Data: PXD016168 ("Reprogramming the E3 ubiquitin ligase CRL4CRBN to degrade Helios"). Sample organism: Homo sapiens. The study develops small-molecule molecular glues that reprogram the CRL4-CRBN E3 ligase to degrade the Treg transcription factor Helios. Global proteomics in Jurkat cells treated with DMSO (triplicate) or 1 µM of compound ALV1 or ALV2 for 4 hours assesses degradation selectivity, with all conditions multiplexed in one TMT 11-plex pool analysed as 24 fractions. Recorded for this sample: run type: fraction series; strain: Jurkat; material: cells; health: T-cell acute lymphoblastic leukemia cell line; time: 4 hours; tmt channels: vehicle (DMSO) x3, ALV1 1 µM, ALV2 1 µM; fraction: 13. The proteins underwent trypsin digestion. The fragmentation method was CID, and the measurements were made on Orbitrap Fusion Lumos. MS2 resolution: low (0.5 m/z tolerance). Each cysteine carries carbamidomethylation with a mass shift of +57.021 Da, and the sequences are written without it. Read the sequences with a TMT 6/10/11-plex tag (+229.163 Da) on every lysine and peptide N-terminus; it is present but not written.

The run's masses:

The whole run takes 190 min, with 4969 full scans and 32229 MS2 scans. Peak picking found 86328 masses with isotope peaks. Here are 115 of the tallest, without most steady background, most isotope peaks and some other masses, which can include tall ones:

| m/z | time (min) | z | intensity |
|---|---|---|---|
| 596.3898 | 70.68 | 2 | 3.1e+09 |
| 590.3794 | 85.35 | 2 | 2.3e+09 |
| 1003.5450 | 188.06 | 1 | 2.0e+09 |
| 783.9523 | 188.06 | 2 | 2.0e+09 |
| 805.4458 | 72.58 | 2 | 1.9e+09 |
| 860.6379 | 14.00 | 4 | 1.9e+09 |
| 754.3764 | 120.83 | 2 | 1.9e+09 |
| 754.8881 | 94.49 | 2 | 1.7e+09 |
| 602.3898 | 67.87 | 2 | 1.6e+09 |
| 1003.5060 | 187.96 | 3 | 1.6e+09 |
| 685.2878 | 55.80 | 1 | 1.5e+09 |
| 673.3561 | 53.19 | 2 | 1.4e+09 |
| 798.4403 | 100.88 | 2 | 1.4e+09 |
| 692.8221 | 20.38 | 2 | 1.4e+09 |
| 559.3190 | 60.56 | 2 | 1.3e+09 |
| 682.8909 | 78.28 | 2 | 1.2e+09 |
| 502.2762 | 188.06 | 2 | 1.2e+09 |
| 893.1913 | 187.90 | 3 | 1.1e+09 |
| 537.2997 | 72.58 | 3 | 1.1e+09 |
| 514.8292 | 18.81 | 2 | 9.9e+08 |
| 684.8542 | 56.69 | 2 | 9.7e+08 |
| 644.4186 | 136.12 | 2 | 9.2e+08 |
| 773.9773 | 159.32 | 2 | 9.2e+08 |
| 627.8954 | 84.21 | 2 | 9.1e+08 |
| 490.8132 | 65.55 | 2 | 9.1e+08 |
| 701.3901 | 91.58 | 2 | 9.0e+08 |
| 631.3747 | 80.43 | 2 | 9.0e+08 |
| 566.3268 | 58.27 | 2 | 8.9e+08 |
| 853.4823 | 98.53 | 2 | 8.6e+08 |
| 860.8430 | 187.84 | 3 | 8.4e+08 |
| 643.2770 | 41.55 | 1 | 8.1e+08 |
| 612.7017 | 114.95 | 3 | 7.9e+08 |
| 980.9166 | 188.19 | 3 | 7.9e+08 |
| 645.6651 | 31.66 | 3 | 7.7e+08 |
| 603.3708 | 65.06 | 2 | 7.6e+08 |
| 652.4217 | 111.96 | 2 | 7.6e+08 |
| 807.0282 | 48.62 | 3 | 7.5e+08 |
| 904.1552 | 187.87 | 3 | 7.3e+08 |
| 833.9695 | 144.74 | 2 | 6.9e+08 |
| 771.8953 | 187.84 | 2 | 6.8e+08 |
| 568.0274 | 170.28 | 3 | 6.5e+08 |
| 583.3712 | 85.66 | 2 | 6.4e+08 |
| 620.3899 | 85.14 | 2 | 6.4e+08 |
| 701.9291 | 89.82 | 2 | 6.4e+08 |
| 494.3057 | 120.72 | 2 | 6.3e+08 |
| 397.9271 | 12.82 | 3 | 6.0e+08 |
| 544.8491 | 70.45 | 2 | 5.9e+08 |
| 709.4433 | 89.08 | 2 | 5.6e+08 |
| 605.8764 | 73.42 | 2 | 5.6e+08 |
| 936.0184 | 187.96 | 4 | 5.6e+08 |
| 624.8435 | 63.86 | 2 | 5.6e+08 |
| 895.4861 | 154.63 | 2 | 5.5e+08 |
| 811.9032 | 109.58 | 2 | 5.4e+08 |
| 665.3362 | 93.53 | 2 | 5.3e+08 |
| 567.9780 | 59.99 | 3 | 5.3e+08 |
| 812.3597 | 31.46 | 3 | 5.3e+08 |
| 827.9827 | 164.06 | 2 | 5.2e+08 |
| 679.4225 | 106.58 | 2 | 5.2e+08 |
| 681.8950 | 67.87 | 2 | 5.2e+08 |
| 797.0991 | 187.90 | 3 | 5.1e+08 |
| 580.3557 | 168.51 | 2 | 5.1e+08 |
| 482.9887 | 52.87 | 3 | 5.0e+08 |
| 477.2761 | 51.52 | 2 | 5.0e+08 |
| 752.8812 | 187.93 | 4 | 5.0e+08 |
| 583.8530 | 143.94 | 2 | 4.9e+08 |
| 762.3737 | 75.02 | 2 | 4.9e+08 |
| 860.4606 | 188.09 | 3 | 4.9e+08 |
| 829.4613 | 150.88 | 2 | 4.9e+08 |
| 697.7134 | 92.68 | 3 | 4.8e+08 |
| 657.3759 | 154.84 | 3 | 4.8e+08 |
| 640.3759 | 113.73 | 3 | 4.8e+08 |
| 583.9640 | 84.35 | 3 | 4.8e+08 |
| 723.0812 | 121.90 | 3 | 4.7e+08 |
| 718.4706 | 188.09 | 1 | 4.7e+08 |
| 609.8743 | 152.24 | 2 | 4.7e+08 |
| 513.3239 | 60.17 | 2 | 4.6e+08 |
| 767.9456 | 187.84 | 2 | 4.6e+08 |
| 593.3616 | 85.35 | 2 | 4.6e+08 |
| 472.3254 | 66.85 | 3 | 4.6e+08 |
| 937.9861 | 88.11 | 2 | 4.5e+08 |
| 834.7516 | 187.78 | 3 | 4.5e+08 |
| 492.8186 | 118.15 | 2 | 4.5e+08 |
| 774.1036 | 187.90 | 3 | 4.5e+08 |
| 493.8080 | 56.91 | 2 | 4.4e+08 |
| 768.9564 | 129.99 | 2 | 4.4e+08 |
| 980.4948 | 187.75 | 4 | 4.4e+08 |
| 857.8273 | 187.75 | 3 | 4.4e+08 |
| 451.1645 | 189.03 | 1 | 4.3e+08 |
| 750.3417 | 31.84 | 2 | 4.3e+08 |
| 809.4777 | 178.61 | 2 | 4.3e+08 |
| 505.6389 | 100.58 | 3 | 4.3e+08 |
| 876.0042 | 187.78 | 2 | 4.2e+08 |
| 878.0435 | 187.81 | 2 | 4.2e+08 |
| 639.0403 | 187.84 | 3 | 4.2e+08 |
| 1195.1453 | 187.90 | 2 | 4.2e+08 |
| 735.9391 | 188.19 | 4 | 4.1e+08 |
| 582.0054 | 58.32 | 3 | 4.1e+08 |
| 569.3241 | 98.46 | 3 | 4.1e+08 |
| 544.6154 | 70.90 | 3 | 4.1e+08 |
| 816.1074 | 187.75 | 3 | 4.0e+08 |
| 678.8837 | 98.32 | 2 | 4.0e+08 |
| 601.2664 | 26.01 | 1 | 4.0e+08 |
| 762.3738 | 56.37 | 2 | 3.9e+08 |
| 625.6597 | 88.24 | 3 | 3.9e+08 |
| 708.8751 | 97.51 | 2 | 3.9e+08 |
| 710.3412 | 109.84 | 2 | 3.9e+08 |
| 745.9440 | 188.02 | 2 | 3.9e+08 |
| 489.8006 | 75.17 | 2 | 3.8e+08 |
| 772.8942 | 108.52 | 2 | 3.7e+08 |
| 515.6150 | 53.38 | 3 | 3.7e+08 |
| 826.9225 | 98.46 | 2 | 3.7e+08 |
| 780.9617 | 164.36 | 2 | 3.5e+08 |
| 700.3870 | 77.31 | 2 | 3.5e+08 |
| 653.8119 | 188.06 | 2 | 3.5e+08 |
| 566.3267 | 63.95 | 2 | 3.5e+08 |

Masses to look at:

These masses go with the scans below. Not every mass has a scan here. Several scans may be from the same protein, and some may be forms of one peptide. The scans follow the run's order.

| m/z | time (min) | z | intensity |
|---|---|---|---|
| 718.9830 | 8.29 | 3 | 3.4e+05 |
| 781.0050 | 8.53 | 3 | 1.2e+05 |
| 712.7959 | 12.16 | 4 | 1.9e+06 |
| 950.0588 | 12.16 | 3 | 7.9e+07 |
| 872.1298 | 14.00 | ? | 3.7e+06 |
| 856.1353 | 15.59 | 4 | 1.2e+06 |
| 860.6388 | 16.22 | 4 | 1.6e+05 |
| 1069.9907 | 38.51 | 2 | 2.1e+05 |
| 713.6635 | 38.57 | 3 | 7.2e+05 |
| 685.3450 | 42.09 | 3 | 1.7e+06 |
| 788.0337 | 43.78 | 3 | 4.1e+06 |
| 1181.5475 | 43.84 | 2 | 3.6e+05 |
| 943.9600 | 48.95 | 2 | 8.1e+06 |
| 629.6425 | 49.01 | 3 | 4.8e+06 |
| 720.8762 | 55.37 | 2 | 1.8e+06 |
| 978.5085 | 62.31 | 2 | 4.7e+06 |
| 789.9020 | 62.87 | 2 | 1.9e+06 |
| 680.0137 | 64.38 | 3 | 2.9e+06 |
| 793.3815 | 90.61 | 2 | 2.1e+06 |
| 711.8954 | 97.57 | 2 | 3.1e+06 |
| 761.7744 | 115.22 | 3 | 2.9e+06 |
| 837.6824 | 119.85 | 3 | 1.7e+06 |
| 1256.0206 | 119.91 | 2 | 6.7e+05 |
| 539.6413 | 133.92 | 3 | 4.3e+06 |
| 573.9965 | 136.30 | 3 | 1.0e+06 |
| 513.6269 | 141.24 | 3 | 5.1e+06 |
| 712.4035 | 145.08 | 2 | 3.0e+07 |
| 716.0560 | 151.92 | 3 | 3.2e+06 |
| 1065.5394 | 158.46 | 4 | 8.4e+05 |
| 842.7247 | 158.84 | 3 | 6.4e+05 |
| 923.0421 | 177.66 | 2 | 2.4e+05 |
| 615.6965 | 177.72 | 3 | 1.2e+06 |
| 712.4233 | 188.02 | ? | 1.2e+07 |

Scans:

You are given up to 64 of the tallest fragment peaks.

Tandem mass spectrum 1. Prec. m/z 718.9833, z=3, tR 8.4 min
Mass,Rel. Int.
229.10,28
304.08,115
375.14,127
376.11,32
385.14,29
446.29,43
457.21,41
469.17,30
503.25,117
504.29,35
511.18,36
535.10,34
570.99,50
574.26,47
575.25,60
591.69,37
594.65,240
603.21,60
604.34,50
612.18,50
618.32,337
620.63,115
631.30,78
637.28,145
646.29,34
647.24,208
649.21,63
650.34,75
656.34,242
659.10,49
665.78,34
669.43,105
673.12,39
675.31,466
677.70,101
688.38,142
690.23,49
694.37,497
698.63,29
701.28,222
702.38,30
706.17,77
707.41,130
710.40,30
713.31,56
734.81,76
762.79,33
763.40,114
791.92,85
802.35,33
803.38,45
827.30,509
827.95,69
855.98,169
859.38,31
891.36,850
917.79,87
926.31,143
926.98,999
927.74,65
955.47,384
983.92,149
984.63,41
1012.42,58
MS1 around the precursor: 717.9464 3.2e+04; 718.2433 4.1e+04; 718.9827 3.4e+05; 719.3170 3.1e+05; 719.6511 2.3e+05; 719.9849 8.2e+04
Candidate: TDNAGDQHGGGGGGGGGAGAAGGGGG
ID confidence: confident
From: Heterogeneous nuclear ribonucleoprotein L (HNRNPL, P14866)
Peak assignments: y5 = 304.08 | y6 = 375.14 | y8 = 503.25 | y9 = 574.26 | y13 = 802.35 | y14 = 859.38 | b6 = 803.38 | b11^2 = 620.63 | b13^2 = 677.70 | b18^2 = 827.30 | b20^2 = 891.36 | b21^2 = 926.31 | b23^2 = 983.92 | y4-18 = 229.10 | b5 or y11 = 688.38 | y6 isotope = 376.11 | y8 isotope = 504.29

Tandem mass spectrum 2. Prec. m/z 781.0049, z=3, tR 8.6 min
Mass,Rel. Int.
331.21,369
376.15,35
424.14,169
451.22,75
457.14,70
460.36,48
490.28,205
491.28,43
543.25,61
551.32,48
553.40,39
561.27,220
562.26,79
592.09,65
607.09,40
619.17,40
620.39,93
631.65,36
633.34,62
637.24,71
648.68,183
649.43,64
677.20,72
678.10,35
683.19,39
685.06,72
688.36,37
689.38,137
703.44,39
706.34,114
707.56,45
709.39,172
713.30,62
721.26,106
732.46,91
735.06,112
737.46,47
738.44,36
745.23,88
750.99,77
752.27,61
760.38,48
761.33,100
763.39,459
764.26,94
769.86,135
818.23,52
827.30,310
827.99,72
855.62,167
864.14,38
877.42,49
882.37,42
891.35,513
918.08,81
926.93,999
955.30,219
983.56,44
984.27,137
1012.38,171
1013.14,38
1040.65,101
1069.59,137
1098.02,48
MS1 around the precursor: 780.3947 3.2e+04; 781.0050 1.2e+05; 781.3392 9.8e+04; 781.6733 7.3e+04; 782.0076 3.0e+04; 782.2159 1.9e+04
Relative to scan 1, this peptide measures about 186.06 Da heavier. Shared peaks include scan 1's b11^2 and b23^2. Moved by the same mass: that scan's y5 to 490.28 (y7 here), y6 to 561.27 (y8 here), y8 to 689.38 (y10 here), y9 to 760.38 (y11 here).
Candidate: TDNAGDQHGGGGGGGGGAGAAGGGGGGE
ID confidence: confident
From: Heterogeneous nuclear ribonucleoprotein L (HNRNPL, P14866)
Peak assignments: y5 = 376.15 | y7 = 490.28 | y8 = 561.27 | y10 = 689.38 | y11 = 760.38 | y22^2 = 769.86 | b1 = 331.21 | b5 = 688.36 | b11^2 = 620.39 | b19^2 = 855.62 | b22^2 = 955.30 | b23^2 = 983.56 | b24^2 = 1012.38 | b25^2 = 1040.65 | y23^2 or b18^2 = 827.30 | y25^2 or b20^2 = 891.35 | y7 isotope = 491.28 | y8 isotope = 562.26

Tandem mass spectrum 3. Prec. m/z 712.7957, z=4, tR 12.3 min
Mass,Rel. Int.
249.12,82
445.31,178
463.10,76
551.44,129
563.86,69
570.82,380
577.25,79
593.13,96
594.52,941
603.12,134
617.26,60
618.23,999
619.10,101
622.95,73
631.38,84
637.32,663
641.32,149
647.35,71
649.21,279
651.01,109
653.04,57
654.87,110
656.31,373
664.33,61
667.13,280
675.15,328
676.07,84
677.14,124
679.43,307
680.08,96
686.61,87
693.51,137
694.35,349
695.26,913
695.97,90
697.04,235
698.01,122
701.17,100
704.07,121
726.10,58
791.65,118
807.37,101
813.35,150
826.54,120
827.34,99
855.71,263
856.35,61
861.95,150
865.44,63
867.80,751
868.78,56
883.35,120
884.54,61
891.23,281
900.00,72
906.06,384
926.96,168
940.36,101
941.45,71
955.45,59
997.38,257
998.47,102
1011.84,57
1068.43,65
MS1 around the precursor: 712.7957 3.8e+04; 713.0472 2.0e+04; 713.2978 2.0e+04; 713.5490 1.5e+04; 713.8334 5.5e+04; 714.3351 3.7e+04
Against scan 2, the neutral mass is about 507.16 Da heavier. Shared peaks include scan 2's b19^2. Moved by the same mass: that scan's y5 to 883.35 (y9 here), y7 to 997.38 (y11 here).
Candidate: TDNAGDQHGGGGGGGGGAGAAGGGGGGENYDD
ID confidence: probable
From: Heterogeneous nuclear ribonucleoprotein L (HNRNPL, P14866)
Peak assignments: y2 = 249.12 | y9 = 883.35 | y10 = 940.36 | y11 = 997.38 | b4 = 631.38 | b17^2 = 791.65 | b19^2 = 855.71 | b20^2 = 891.23 | b24^2 = 1011.84 | y6-17 = 695.26 | y9-18 = 865.44 | y9 isotope = 884.54 | y10 isotope = 941.45 | y11 isotope = 998.47

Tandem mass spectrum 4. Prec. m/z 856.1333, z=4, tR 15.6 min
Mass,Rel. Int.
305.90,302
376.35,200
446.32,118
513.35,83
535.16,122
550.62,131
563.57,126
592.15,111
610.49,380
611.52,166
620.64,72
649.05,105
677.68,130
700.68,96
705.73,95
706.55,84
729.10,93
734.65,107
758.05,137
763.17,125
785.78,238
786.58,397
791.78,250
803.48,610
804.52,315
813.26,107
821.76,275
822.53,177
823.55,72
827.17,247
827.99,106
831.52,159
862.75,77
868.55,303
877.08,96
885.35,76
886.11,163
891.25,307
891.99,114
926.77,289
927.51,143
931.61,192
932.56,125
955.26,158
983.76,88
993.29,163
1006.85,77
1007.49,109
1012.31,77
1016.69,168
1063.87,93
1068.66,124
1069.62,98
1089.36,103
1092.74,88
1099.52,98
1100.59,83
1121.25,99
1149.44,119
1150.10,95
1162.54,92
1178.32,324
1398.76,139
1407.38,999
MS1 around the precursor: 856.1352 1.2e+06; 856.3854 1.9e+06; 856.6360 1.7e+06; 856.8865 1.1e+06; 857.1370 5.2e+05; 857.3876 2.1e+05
Candidate: TDNAGDQHGGGGGGGGGAGAAGGGGGGENYDD[-18.0106]PHK
ID confidence: possible
Alternatives: TDNAGDQHGGGGGGGGGAGAAGGGGGGENYD[-18.0106]DPHK (possible)
From: Heterogeneous nuclear ribonucleoprotein L (HNRNPL, P14866)
Peak assignments for the leading candidate: y1 = 376.35 | y2 = 513.35 | y3 = 610.49 | y3^2 = 305.90 | y5 = 822.53 | y7 = 1099.52 | y17^2 = 885.35 | y21^2 = 1006.85 | y23^2 = 1063.87 | y26^2 = 1149.44 | b2 = 446.32 | b6 = 803.48 | b7 = 931.61 | b8 = 1068.66 | b9^2 = 563.57 | b10^2 = 592.15 | b11^2 = 620.64 | b12^2 = 649.05 | b13^2 = 677.68 | b15^2 = 734.65 | b16^2 = 763.17 | b17^2 = 791.78 | b18^2 = 827.17 | b20^2 = 891.25 | b21^2 = 926.77 | b22^2 = 955.26 | b23^2 = 983.76 | b24^2 = 1012.31 | y27^3 or y14^2 = 785.78 | y3 isotope = 611.52 | b6 isotope = 804.52 | y5 isotope = 823.55 | b7 isotope = 932.56 | b8 isotope = 1069.62 | y7 isotope = 1100.59

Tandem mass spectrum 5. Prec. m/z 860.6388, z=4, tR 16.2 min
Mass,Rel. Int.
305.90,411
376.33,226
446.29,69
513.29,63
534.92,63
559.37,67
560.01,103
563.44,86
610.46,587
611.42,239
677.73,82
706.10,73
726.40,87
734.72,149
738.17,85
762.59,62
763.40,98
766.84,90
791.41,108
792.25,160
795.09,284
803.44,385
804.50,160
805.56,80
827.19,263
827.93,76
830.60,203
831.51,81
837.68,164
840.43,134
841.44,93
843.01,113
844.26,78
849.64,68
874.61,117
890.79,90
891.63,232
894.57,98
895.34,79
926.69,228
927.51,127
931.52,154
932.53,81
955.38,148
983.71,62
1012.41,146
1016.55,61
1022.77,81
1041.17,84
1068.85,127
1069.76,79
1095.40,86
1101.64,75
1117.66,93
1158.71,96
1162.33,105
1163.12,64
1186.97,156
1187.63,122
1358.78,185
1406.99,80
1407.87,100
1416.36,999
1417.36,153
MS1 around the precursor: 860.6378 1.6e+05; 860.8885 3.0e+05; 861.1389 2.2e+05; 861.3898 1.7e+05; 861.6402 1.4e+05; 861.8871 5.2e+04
Relative to scan 1, this peptide measures about 1284.60 Da heavier. The peaks in common include scan 1's b6, b18^2, b21^2 and b23^2.
Candidate: TDNAGDQHGGGGGGGGGAGAAGGGGGGENYDDPHK
ID confidence: confident
From: Heterogeneous nuclear ribonucleoprotein L (HNRNPL, P14866)
Peak assignments: y1 = 376.33 | y2 = 513.29 | y3 = 610.46 | y3^2 = 305.90 | y5 = 840.43 | y7 = 1117.66 | y7^2 = 559.37 | y12^2 = 738.17 | y14^2 = 795.09 | y15^2 = 830.60 | y17^2 = 894.57 | y27^2 = 1186.97 | b2 = 446.29 | b6 = 803.44 | b7 = 931.52 | b8^2 = 534.92 | b9^2 = 563.44 | b14^2 = 706.10 | b17^2 = 791.41 | b18^2 = 827.19 | b21^2 = 926.69 | b23^2 = 983.71 | b24^2 = 1012.41 | b28^2 = 1162.33 | y21^3 or b13^2 = 677.73 | y24^3 or b15^2 = 734.72 | y3 isotope = 611.42 | b6 isotope = 804.50 | y5 isotope = 841.44 | b7 isotope = 932.53

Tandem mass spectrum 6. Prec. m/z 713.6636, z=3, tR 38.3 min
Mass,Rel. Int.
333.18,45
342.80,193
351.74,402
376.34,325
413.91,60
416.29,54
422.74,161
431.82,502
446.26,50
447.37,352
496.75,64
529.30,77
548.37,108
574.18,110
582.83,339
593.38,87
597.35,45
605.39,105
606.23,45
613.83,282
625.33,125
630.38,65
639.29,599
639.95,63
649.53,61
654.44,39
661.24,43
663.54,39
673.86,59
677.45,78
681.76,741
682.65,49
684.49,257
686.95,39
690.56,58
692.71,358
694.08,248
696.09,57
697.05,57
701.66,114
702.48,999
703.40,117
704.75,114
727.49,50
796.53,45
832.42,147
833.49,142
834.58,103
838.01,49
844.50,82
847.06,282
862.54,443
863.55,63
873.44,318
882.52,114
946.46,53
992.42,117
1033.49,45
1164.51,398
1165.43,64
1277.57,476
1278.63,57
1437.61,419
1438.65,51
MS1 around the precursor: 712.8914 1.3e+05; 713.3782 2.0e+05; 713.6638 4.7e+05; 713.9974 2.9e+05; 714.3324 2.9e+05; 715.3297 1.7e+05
Candidate: DDNEECGDICPGTAK
ID confidence: confident
From: Insulin receptor (INSR, P06213)
Peak assignments: y1 = 376.34 | y2 = 447.37 | y3 = 548.37 | y4 = 605.39 | y5 = 702.48 | y5^2 = 351.74 | y6 = 862.54 | y6^2 = 431.82 | y10^2 = 654.44 | b5 = 832.42 | b6 = 992.42 | b8 = 1164.51 | b8^2 = 582.83 | b9 = 1277.57 | b9^2 = 639.29 | b10 = 1437.61 | b12^2 = 796.53 | b13^2 = 847.06 | b14^2 = 882.52 | y5-18 = 684.49 | y6-18 = 844.50 | b9-18^2 = 630.38 | b13-18^2 = 838.01 | b14-18^2 = 873.44 | y4 isotope = 606.23 | y6 isotope = 863.55 | b8 isotope = 1165.43 | b9 isotope = 1278.63 | b10 isotope = 1438.65

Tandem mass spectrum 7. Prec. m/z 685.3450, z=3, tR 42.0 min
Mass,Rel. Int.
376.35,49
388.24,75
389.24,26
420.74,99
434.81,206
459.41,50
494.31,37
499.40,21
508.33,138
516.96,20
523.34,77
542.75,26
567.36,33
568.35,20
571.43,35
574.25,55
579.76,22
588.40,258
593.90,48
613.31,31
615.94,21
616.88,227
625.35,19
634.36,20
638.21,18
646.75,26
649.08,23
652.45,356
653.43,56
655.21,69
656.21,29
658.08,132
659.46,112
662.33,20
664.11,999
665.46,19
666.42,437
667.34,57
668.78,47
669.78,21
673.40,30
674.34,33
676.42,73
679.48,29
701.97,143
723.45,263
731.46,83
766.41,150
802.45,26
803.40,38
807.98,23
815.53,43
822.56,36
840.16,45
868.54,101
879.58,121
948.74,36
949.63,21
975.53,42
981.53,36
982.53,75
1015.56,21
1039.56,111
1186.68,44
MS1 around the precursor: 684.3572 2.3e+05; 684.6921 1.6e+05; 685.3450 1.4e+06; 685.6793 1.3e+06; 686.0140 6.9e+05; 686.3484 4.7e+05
Candidate: SVNGSGHFCGVAEM[+15.9949]K
ID confidence: confident
From: YTH domain-containing family protein 1 (YTHDF1, Q9BYJ9) (or a close relative)
Peak assignments: y1 = 376.35 | y2 = 523.34 | y3 = 652.45 | y4 = 723.45 | y5 = 822.56 | y6 = 879.58 | y7 = 1039.56 | y8 = 1186.68 | y8^2 = 593.90 | b5 = 674.34 | b6 = 731.46 | b7 = 868.54 | b7^2 = 434.81 | b8 = 1015.56 | b8^2 = 508.33 | b9^2 = 588.40 | b10^2 = 616.88 | b11^2 = 666.42 | b12^2 = 701.97 | b13^2 = 766.41 | a2 = 388.24 | y3 isotope = 653.43

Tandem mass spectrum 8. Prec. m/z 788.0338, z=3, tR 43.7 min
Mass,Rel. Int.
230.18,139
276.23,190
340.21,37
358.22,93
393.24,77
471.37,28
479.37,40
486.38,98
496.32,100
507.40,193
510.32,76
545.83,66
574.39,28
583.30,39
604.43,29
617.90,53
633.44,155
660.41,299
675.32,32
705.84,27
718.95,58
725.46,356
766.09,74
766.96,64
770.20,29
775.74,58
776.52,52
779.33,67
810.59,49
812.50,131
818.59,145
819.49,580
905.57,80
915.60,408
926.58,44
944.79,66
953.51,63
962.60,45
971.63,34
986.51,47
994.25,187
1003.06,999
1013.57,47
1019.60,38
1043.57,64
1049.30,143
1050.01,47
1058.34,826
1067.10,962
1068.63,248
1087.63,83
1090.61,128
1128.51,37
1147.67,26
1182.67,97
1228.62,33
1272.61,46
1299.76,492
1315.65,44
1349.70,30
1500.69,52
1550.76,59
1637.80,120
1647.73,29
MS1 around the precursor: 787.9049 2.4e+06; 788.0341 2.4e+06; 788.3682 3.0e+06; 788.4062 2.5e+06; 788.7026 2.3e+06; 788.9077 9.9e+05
Candidate: NAAFGQSGGAGSDSNSPGNVQPN
ID confidence: confident
From: YTH domain-containing family protein 1 (YTHDF1, Q9BYJ9)
Peak assignments: y2 = 230.18 | y3 = 358.22 | y7 = 725.46 | y8 = 812.50 | y9 = 926.58 | y10 = 1013.57 | y11 = 1128.51 | y13 = 1272.61 | b3 = 486.38 | b4 = 633.44 | b6 = 818.59 | b7 = 905.57 | b8 = 962.60 | b9 = 1019.60 | b10 = 1090.61 | b11 = 1147.67 | b11^2 = 574.39 | b12^2 = 617.90 | b13 = 1349.70 | b13^2 = 675.32 | b14^2 = 718.95 | b15 = 1550.76 | b16 = 1637.80 | b16^2 = 819.49 | b19^2 = 953.51 | b20^2 = 1003.06 | b21^2 = 1067.10 | y3-18 = 340.21 | b16-18^2 = 810.59 | b20-18^2 = 994.25 | b21-18^2 = 1058.34

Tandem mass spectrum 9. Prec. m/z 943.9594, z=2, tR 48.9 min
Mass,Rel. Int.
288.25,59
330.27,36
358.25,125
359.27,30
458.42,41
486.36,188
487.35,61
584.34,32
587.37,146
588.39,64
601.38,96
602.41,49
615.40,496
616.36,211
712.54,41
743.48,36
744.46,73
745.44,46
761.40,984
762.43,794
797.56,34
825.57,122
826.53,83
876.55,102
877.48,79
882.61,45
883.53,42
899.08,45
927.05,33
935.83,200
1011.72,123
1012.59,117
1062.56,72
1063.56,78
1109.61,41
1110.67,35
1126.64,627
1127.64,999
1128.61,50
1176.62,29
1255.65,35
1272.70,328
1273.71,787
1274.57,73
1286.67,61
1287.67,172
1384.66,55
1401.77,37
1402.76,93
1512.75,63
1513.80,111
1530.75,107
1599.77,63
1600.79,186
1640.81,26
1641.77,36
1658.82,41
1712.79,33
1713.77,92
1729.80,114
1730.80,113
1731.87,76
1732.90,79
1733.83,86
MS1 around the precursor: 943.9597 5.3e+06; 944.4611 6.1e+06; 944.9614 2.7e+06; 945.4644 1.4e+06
Candidate: QQEPLGEDCPSELR
ID confidence: confident
From: Mixed lineage kinase domain-like protein (MLKL, Q8NB16)
Peak assignments: y2 = 288.25 | y5 = 601.38 | y6 = 761.40 | y7 = 876.55 | y9 = 1062.56 | y11 = 1272.70 | y12 = 1401.77 | b1 = 358.25 | b2 = 486.36 | b3 = 615.40 | b4 = 712.54 | b5 = 825.57 | b6 = 882.61 | b7 = 1011.72 | b8 = 1126.64 | b9 = 1286.67 | b12 = 1599.77 | b13 = 1712.79 | y5-17 = 584.34 | y6-18 = 743.48 | y6-17 = 744.46 | y11-17 = 1255.65 | y12-17 = 1384.66 | y13-17 = 1512.75 | b8-17 = 1109.61 | a1 = 330.27 | a2 = 458.42 | a3 = 587.37 | a5 = 797.56 | prec-17^2 = 935.83 | b1 isotope = 359.27 | y5 isotope = 602.41 | b3 isotope = 616.36 | y6-17 isotope = 745.44 | b5 isotope = 826.53 | b8-17 isotope = 1110.67

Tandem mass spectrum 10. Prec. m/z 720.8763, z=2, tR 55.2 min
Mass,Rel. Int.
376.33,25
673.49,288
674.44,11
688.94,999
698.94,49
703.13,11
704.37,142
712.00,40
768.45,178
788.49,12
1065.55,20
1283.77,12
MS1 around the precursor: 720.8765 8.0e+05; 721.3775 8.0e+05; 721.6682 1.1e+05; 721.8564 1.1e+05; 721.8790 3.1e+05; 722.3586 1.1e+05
Candidate: EM[+15.9949]FDPAEK
ID confidence: probable
From: Caspase-6 (CASP6, P55212)
Peak assignments: y1 = 376.33 | y4 = 673.49 | y5 = 788.49 | b4 = 768.45 | prec-18^2 = 712.00 | y4 isotope = 674.44

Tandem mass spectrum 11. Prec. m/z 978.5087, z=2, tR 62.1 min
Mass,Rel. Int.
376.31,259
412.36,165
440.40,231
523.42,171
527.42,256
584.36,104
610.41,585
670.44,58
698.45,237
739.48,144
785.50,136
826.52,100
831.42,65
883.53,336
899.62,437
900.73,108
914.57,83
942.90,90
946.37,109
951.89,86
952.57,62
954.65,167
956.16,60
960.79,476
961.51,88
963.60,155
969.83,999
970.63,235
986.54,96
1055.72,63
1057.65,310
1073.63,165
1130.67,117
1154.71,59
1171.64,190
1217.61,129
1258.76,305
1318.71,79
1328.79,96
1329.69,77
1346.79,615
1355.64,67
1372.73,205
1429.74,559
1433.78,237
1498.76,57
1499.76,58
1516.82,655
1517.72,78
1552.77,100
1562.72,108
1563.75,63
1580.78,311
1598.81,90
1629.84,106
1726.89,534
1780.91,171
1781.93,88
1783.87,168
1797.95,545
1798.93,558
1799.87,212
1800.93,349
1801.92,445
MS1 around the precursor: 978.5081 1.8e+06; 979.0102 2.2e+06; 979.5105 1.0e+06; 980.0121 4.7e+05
Candidate: no peptide assigned

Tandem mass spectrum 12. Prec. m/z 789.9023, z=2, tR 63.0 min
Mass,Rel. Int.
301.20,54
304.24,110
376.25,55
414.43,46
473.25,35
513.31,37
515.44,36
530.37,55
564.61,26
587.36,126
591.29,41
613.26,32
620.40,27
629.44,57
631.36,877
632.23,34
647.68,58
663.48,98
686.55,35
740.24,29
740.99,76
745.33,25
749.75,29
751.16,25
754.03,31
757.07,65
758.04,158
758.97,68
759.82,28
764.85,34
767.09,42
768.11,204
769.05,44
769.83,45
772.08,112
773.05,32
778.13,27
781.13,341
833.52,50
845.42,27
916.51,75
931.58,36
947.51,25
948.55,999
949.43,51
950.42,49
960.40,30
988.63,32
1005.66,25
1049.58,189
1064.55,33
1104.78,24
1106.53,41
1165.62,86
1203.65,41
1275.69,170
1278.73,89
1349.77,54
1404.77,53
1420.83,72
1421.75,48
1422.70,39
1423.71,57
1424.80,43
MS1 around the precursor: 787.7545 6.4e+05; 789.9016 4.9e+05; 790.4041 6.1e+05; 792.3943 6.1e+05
Candidate: ALTNGFDTPEER
ID confidence: confident
From: Poly(A)-specific ribonuclease PARN (PARN, O95453)
Peak assignments: y2 = 304.24 | y4 = 530.37 | y5 = 631.36 | y9 = 1064.55 | y10 = 1165.62 | y11 = 1278.73 | b1 = 301.20 | b2 = 414.43 | b3 = 515.44 | b4 = 629.44 | b5 = 686.55 | b6 = 833.52 | b7 = 948.55 | b8 = 1049.58 | b10 = 1275.69 | b11 = 1404.77 | y4-17 = 513.31 | y5-18 = 613.26 | b7-17 = 931.58 | prec-18^2 = 781.13 | y5 isotope = 632.23 | b7 isotope = 949.43

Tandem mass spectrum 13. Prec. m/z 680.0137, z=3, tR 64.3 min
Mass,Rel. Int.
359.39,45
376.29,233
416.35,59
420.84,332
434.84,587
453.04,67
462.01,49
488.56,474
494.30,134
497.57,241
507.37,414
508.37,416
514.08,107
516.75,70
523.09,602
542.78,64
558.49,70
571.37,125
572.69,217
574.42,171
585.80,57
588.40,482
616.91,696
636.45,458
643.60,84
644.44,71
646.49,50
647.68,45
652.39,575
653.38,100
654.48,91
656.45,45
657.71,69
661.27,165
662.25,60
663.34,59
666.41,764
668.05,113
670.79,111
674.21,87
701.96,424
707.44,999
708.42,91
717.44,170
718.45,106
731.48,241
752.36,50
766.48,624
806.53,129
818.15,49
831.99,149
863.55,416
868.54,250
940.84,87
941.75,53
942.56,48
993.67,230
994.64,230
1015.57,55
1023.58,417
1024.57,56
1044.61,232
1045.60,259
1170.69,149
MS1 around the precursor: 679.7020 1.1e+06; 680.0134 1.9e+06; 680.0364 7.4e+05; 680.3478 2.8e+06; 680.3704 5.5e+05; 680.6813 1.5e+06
Against scan 7, the neutral mass is about 15.99 Da lighter. Shared peaks include scan 7's b8, b8^2, b9^2, b10^2, b11^2, b12^2, b13^2 and y1. Shifted by that mass: that scan's y2 to 507.37, y3 to 636.45, y4 to 707.44, y5 to 806.53, y6 to 863.55.
Candidate: SVNGSGHFCGVAEMK
ID confidence: confident
From: YTH domain-containing family protein 1 (YTHDF1, Q9BYJ9) (or a close relative)
Peak assignments: y1 = 376.29 | y2 = 507.37 | y3 = 636.45 | y4 = 707.44 | y5 = 806.53 | y6 = 863.55 | y7 = 1023.58 | y8 = 1170.69 | y8^2 = 585.80 | b2 = 416.35 | b6 = 731.48 | b7 = 868.54 | b7^2 = 434.84 | b8 = 1015.57 | b8^2 = 508.37 | b9^2 = 588.40 | b10^2 = 616.91 | b11^2 = 666.41 | b12^2 = 701.96 | b13^2 = 766.48 | b14^2 = 831.99 | y1-17 = 359.39 | y11-18^2 = 717.44 | b5-18 = 656.45 | y4 isotope = 708.42 | y7 isotope = 1024.57

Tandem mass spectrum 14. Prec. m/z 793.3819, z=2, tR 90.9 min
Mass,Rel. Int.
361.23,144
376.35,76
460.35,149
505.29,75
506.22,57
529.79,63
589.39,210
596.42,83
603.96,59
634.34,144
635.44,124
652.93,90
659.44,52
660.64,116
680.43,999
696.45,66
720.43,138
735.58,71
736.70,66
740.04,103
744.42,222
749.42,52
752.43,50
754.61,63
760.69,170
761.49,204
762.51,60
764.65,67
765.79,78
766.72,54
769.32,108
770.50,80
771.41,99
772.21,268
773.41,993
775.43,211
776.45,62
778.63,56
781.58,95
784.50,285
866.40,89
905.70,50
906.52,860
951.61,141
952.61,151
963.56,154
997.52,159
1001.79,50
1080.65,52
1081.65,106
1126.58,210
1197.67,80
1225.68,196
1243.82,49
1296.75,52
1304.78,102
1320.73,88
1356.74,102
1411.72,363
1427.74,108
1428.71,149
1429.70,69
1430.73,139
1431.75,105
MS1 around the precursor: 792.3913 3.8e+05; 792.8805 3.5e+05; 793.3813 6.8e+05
Candidate: MVEMADGYAVDR
ID confidence: confident
From: Heterogeneous nuclear ribonucleoprotein L (HNRNPL, P14866)
Peak assignments: y6 = 680.43 | y8 = 866.40 | y9 = 997.52 | y11 = 1225.68 | b1 = 361.23 | b3 = 589.39 | b4 = 720.43 | b6 = 906.52 | b7 = 963.56 | b9 = 1197.67 | b10 = 1296.75 | b11 = 1411.72 | b5-18 = 773.41 | y4 or b2 = 460.35 | y10 or b8 = 1126.58 | prec-18^2 = 784.50

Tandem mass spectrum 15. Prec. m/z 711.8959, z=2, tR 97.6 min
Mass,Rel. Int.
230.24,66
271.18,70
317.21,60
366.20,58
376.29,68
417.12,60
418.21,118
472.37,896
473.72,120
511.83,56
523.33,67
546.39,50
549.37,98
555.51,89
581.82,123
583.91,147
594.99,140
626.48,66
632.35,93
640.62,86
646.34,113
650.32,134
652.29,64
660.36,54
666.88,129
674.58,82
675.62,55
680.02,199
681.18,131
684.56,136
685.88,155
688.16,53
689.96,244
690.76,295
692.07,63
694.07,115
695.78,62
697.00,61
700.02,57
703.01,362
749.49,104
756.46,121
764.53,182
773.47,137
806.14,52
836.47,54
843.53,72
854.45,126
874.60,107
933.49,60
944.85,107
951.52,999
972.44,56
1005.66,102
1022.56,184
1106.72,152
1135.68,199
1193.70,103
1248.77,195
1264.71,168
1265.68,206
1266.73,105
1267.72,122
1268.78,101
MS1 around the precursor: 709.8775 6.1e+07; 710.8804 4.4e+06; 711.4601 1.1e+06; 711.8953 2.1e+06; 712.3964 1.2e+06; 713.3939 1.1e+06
Candidate: STMTVSDAILR
ID confidence: confident
From: Sorting nexin-11 (SNX11, Q9Y5W9)
Peak assignments: y4 = 472.37 | y6 = 674.58 | y7 = 773.47 | y8 = 874.60 | y9 = 1005.66 | y10 = 1106.72 | b1 = 317.21 | b2 = 418.21 | b3 = 549.37 | b4 = 650.32 | b5 = 749.49 | b6 = 836.47 | b7 = 951.52 | b8 = 1022.56 | b9 = 1135.68 | b10 = 1248.77 | y2-17 = 271.18 | y7-17 = 756.46 | b4-18 = 632.35 | b7-18 = 933.49 | prec-18^2 = 703.01

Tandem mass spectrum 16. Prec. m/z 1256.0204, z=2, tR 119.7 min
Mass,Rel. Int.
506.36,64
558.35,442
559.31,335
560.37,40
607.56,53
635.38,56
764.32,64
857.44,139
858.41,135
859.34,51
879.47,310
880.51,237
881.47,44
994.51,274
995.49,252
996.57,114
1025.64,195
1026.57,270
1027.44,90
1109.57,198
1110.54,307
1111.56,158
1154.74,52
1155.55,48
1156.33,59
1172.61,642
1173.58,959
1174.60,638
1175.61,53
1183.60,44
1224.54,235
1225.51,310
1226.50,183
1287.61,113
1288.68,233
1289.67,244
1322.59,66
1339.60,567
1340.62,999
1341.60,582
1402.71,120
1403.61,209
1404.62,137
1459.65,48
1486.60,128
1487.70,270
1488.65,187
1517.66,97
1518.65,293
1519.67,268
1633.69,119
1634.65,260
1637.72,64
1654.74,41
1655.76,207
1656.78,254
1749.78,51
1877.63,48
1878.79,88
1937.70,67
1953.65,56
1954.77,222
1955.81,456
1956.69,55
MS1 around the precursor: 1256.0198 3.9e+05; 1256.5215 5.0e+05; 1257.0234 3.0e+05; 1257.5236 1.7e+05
Candidate: FEEEDDDDDFPAPSDGYYR
ID confidence: confident
From: Synaptic vesicle glycoprotein 2A (SV2A, Q7L0J3)
Peak assignments: y4 = 558.35 | y7 = 857.44 | y9 = 1025.64 | y10 = 1172.61 | y11 = 1287.61 | y12 = 1402.71 | y13 = 1517.66 | b2 = 506.36 | b3 = 635.38 | b4 = 764.32 | b5 = 879.47 | b6 = 994.51 | b7 = 1109.57 | b8 = 1224.54 | b9 = 1339.60 | b10 = 1486.60 | b12 = 1654.74 | y10-18 = 1154.74 | b9-17 = 1322.59 | b12-17 = 1637.72 | a3 = 607.56

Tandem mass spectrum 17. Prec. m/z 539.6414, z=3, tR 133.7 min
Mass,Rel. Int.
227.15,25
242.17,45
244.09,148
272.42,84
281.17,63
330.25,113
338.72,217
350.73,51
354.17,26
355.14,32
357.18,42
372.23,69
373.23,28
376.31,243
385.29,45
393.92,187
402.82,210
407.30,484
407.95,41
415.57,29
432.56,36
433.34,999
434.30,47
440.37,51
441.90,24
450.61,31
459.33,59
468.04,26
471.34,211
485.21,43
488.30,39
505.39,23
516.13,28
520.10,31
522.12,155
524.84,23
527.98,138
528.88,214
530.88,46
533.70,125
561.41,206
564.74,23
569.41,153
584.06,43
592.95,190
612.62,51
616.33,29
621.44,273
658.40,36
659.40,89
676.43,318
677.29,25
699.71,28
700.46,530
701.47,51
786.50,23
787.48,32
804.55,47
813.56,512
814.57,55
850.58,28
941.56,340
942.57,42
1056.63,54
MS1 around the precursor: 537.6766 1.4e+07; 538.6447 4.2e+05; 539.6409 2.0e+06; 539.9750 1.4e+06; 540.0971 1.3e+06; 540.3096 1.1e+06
Candidate: PLEMLQDQGK
ID confidence: confident
From: Mixed lineage kinase domain-like protein (MLKL, Q8NB16)
Peak assignments: y1 = 376.31 | y2 = 433.34 | y3 = 561.41 | y4 = 676.43 | y4^2 = 338.72 | y5 = 804.55 | y5^2 = 402.82 | y6^2 = 459.33 | y7^2 = 524.84 | b2 = 440.37 | b3 = 569.41 | b4 = 700.46 | b5 = 813.56 | b5^2 = 407.30 | b6 = 941.56 | b6^2 = 471.34 | b7 = 1056.63 | b7^2 = 528.88 | b8^2 = 592.95 | b9^2 = 621.44 | y4-18 = 658.40 | y4-17 = 659.40 | y5-18 = 786.50 | y5-17 = 787.48 | y5-18^2 = 393.92 | prec-18^3 = 533.70 | y2 isotope = 434.30 | y4 isotope = 677.29 | b4 isotope = 701.47 | b5 isotope = 814.57 | b6 isotope = 942.57

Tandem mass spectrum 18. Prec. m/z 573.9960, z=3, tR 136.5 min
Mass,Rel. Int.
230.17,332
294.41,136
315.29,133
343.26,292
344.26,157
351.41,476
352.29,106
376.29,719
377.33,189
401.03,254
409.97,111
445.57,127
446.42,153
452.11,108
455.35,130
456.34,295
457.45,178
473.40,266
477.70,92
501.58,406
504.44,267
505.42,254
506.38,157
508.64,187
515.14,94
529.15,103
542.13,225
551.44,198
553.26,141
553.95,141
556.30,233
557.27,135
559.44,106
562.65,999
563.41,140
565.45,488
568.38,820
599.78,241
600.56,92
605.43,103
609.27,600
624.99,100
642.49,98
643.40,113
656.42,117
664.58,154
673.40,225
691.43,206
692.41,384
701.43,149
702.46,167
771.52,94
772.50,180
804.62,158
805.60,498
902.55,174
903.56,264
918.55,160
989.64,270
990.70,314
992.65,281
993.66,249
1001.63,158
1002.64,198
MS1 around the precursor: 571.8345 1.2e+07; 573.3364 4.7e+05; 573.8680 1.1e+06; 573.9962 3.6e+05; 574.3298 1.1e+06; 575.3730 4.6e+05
Candidate: LVDVMDVNTQK
ID confidence: confident
From: Lysine-specific demethylase 2B (KDM2B, Q8NHM5)
Peak assignments: y1 = 376.29 | y2 = 504.44 | y3 = 605.43 | y5^2 = 409.97 | b1 = 343.26 | b4 = 656.42 | b6 = 902.55 | b6^2 = 452.11 | b7 = 1001.63 | b7^2 = 501.58 | b9^2 = 609.27 | y4-18 = 701.43 | y4-17 = 702.46 | a1 = 315.29 | prec-18^3 = 568.38 | y1 isotope = 377.33

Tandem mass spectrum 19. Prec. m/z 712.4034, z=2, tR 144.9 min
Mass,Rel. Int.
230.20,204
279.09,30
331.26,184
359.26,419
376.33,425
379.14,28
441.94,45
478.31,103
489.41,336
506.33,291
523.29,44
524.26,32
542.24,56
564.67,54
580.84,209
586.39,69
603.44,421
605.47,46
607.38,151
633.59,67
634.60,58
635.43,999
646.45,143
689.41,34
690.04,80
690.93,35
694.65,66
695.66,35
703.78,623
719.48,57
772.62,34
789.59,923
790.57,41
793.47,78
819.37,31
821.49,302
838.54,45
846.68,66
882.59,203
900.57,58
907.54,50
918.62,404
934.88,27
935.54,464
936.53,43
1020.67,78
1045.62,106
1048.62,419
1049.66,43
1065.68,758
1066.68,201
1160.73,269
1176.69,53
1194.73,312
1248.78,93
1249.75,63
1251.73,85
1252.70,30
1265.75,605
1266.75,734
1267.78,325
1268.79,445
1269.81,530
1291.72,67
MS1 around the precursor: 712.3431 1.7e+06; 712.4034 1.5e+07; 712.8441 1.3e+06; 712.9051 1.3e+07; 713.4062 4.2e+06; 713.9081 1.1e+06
Candidate: EFEWNLK
ID confidence: confident
From: YTH domain-containing family protein 1 (YTHDF1, Q9BYJ9)
Peak assignments: y1 = 376.33 | y2 = 489.41 | y3 = 603.44 | y4 = 789.59 | y5 = 918.62 | y6 = 1065.68 | b1 = 359.26 | b2 = 506.33 | b3 = 635.43 | b4 = 821.49 | b5 = 935.54 | b6 = 1048.62 | y3-17 = 586.39 | y4-17 = 772.62 | y5-18 = 900.57 | a1 = 331.26 | a2 = 478.31 | a3 = 607.38 | a4 = 793.47 | a5 = 907.54 | a6 = 1020.67 | prec-18^2 = 703.78 | y4 isotope = 790.57 | b5 isotope = 936.53 | b6 isotope = 1049.66 | y6 isotope = 1066.68

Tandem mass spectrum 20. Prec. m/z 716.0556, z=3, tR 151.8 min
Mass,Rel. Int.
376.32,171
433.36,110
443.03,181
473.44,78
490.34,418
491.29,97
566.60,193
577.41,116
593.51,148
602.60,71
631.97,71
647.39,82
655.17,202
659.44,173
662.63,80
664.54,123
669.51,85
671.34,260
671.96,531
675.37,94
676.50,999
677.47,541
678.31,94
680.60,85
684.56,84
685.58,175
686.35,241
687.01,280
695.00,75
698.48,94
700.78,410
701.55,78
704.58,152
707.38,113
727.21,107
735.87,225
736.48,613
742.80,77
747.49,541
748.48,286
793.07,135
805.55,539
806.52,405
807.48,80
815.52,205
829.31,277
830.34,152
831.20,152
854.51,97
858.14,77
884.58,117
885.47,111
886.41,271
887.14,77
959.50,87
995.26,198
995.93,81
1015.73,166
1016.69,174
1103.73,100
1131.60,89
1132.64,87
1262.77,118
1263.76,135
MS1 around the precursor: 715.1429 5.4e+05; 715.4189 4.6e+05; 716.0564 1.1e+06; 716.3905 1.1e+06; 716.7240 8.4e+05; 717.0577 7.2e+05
Candidate: SFLVEPISCHAWNK
ID confidence: confident
From: Actin-related protein 2/3 complex subunit 1B (ARPC1B, O15143)
Peak assignments: y1 = 376.32 | y2 = 490.34 | y4 = 747.49 | y5 = 884.58 | y7 = 1131.60 | y7^2 = 566.60 | y9^2 = 671.34 | b3 = 577.41 | b5 = 805.55 | b7 = 1015.73 | b9 = 1262.77 | b9^2 = 631.97 | b10^2 = 700.78 | b12^2 = 829.31 | y2-17 = 473.44 | y3 or b4 = 676.50 | y10^2 or b11^2 = 735.87 | y2 isotope = 491.29 | y4 isotope = 748.48

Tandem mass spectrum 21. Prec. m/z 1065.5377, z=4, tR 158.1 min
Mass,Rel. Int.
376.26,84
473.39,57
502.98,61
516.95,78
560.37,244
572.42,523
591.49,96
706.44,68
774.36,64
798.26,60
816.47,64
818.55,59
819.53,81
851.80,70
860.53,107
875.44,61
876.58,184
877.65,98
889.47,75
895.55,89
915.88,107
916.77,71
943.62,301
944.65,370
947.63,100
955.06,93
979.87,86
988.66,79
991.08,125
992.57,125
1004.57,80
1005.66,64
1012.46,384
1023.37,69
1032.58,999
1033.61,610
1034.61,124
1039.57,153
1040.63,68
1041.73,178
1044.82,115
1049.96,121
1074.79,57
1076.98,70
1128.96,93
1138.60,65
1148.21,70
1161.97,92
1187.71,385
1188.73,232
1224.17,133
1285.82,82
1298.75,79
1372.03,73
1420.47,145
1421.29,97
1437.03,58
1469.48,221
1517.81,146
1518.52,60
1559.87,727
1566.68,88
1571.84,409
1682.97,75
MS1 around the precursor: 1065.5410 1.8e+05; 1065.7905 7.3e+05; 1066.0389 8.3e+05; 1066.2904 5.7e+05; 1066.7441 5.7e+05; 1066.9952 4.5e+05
Candidate: YGPQYGHPPPPPPPPEYGPHADSPVLM[+15.9949]VYGLDQSK
ID confidence: probable
From: Heterogeneous nuclear ribonucleoprotein L (HNRNPL, P14866)
Peak assignments: y1 = 376.26 | y3 = 591.49 | y4 = 706.44 | y5 = 819.53 | y6 = 876.58 | y7 = 1039.57 | y8 = 1138.60 | y9 = 1285.82 | y19^2 = 1161.97 | y23^2 = 1372.03 | y24^2 = 1420.47 | y25^3 = 979.87 | y29^2 = 1682.97 | b6 = 895.55 | b7 = 1032.58 | b7^2 = 516.95 | b12 = 1517.81 | b26^3 = 992.57 | b29^3 = 1128.96 | b20-18^2 = 1187.71 | a7 = 1004.57 | y6 isotope = 877.65 | b7 isotope = 1033.61 | y7 isotope = 1040.63

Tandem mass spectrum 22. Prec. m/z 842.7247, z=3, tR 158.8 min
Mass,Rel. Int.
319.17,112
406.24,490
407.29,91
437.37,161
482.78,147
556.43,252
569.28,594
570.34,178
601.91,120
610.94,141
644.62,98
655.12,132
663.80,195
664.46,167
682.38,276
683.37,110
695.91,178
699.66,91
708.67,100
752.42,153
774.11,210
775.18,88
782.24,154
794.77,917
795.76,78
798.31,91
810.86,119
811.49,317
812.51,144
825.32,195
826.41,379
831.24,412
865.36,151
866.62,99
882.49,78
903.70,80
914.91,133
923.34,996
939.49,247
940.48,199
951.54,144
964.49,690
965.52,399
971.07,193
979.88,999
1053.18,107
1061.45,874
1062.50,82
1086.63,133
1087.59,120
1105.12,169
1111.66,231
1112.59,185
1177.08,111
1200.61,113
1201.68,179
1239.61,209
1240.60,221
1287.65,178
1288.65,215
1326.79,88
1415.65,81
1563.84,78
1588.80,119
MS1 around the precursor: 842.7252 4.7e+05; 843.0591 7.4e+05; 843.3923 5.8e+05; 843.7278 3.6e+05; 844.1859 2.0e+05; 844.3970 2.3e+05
Candidate: TVDCCVFQSNFQELYSGSR
ID confidence: confident
From: DNA excision repair protein ERCC-8 (ERCC8, Q13216)
Peak assignments: y3 = 319.17 | y4 = 406.24 | y5 = 569.28 | y6 = 682.38 | y7 = 811.49 | y8 = 939.49 | y9 = 1086.63 | y10 = 1200.61 | y11 = 1287.65 | y11^2 = 644.62 | y12 = 1415.65 | y12^2 = 708.67 | y13^2 = 782.24 | y14^2 = 831.24 | b5 = 865.36 | b6 = 964.49 | b6^2 = 482.78 | b7 = 1111.66 | b7^2 = 556.43 | b8 = 1239.61 | b9^2 = 663.80 | b11^2 = 794.77 | b13^2 = 923.34 | b14^2 = 979.88 | b15^2 = 1061.45 | y4 isotope = 407.29 | y5 isotope = 570.34 | y6 isotope = 683.37 | y7 isotope = 812.51 | b6 isotope = 965.52 | b7 isotope = 1112.59

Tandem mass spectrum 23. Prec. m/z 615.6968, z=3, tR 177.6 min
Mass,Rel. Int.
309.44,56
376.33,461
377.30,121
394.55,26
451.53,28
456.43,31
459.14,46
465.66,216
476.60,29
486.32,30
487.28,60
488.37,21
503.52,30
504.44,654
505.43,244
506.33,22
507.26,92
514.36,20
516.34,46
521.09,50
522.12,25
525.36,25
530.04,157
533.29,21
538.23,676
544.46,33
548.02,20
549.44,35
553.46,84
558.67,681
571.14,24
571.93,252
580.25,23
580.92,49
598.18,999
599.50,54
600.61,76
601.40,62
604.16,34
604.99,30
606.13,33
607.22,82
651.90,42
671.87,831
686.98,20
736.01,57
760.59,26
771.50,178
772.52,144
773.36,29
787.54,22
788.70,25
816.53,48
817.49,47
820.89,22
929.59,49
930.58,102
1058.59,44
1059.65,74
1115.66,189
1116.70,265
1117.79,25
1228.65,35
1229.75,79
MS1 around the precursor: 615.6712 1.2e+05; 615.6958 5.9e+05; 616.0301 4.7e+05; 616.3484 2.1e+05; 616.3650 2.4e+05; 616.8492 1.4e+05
Candidate: ITQEDIEGILQK
ID confidence: confident
From: Pseudouridylate synthase TRUB1 (TRUB1, Q8WWH5)
Peak assignments: y1 = 376.33 | y2 = 504.44 | y5 = 787.54 | y6^2 = 459.14 | b5 = 816.53 | b6 = 929.59 | b6^2 = 465.66 | b7 = 1058.59 | b7^2 = 530.04 | b8 = 1115.66 | b8^2 = 558.67 | b9 = 1228.65 | b10^2 = 671.87 | y3-18 = 599.50 | a3 = 544.46 | y1 isotope = 377.30 | y2 isotope = 505.43

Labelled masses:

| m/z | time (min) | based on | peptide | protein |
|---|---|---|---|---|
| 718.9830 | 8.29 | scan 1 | TDNAGDQHGGGGGGGGGAGAAGGGGG | HNRNPL |
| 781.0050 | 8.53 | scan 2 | TDNAGDQHGGGGGGGGGAGAAGGGGGGE | HNRNPL |
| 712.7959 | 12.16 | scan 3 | TDNAGDQHGGGGGGGGGAGAAGGGGGGENYDD | HNRNPL |
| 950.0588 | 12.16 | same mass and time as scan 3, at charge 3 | TDNAGDQHGGGGGGGGGAGAAGGGGGGENYDD | HNRNPL |
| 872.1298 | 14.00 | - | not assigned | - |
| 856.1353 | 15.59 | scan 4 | TDNAGDQHGGGGGGGGGAGAAGGGGGGENYDD[-18.0106]PHK (site uncertain) | HNRNPL |
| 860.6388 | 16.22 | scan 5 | TDNAGDQHGGGGGGGGGAGAAGGGGGGENYDDPHK | HNRNPL |
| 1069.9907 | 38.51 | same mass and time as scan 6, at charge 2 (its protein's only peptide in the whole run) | DDNEECGDICPGTAK | INSR (rests on one peptide) |
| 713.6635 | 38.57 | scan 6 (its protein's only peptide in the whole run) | DDNEECGDICPGTAK | INSR (rests on one peptide) |
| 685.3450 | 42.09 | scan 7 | SVNGSGHFCGVAEM[+15.9949]K | YTHDF1 (or a close relative) |
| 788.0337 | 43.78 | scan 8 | NAAFGQSGGAGSDSNSPGNVQPN | YTHDF1 |
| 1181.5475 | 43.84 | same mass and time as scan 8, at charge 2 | NAAFGQSGGAGSDSNSPGNVQPN | YTHDF1 |
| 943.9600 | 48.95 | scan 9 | QQEPLGEDCPSELR | MLKL |
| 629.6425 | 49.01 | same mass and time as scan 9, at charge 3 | QQEPLGEDCPSELR | MLKL |
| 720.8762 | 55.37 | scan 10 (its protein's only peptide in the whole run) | EM[+15.9949]FDPAEK | CASP6 (rests on one peptide) |
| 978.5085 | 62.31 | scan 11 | not assigned | - |
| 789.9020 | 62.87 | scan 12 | ALTNGFDTPEER | PARN |
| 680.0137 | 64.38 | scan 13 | SVNGSGHFCGVAEMK | YTHDF1 (or a close relative) |
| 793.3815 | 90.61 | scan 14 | MVEMADGYAVDR | HNRNPL |
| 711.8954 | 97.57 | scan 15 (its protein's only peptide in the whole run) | STMTVSDAILR | SNX11 (rests on one peptide) |
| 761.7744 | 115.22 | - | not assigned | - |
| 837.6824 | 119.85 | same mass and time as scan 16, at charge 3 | FEEEDDDDDFPAPSDGYYR | SV2A |
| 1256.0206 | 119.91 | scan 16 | FEEEDDDDDFPAPSDGYYR | SV2A |
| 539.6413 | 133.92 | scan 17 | PLEMLQDQGK | MLKL |
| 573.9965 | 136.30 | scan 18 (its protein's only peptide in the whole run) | LVDVMDVNTQK | KDM2B (rests on one peptide) |
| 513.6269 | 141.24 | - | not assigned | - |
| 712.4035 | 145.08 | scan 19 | EFEWNLK | YTHDF1 |
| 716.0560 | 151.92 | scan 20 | SFLVEPISCHAWNK | ARPC1B |
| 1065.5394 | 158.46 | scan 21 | YGPQYGHPPPPPPPPEYGPHADSPVLM[+15.9949]VYGLDQSK | HNRNPL |
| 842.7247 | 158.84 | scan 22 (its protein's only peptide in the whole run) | TVDCCVFQSNFQELYSGSR | ERCC8 (rests on one peptide) |
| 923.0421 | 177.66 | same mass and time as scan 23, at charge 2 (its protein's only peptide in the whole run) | ITQEDIEGILQK | TRUB1 (rests on one peptide) |
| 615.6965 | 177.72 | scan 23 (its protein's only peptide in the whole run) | ITQEDIEGILQK | TRUB1 (rests on one peptide) |
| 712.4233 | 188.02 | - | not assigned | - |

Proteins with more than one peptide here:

- Scans 1, 2, 3, 4, 5, 14 and 21: 6 peptides of Heterogeneous nuclear ribonucleoprotein L (HNRNPL, P14866). These scans cover residues 63-97, 359-393 and 423-434 of its 589 residues.
- Scans 7, 8, 13 and 19: 3 peptides of YTH domain-containing family protein 1 (YTHDF1, Q9BYJ9). These scans cover residues 335-357, 381-387 and 439-453 of its 559 residues. 1 of the peptides could also come from a close relative.
- Scans 9 and 17: 2 peptides of Mixed lineage kinase domain-like protein (MLKL, Q8NB16). These scans cover residues 41-50 and 429-442 of its 471 residues.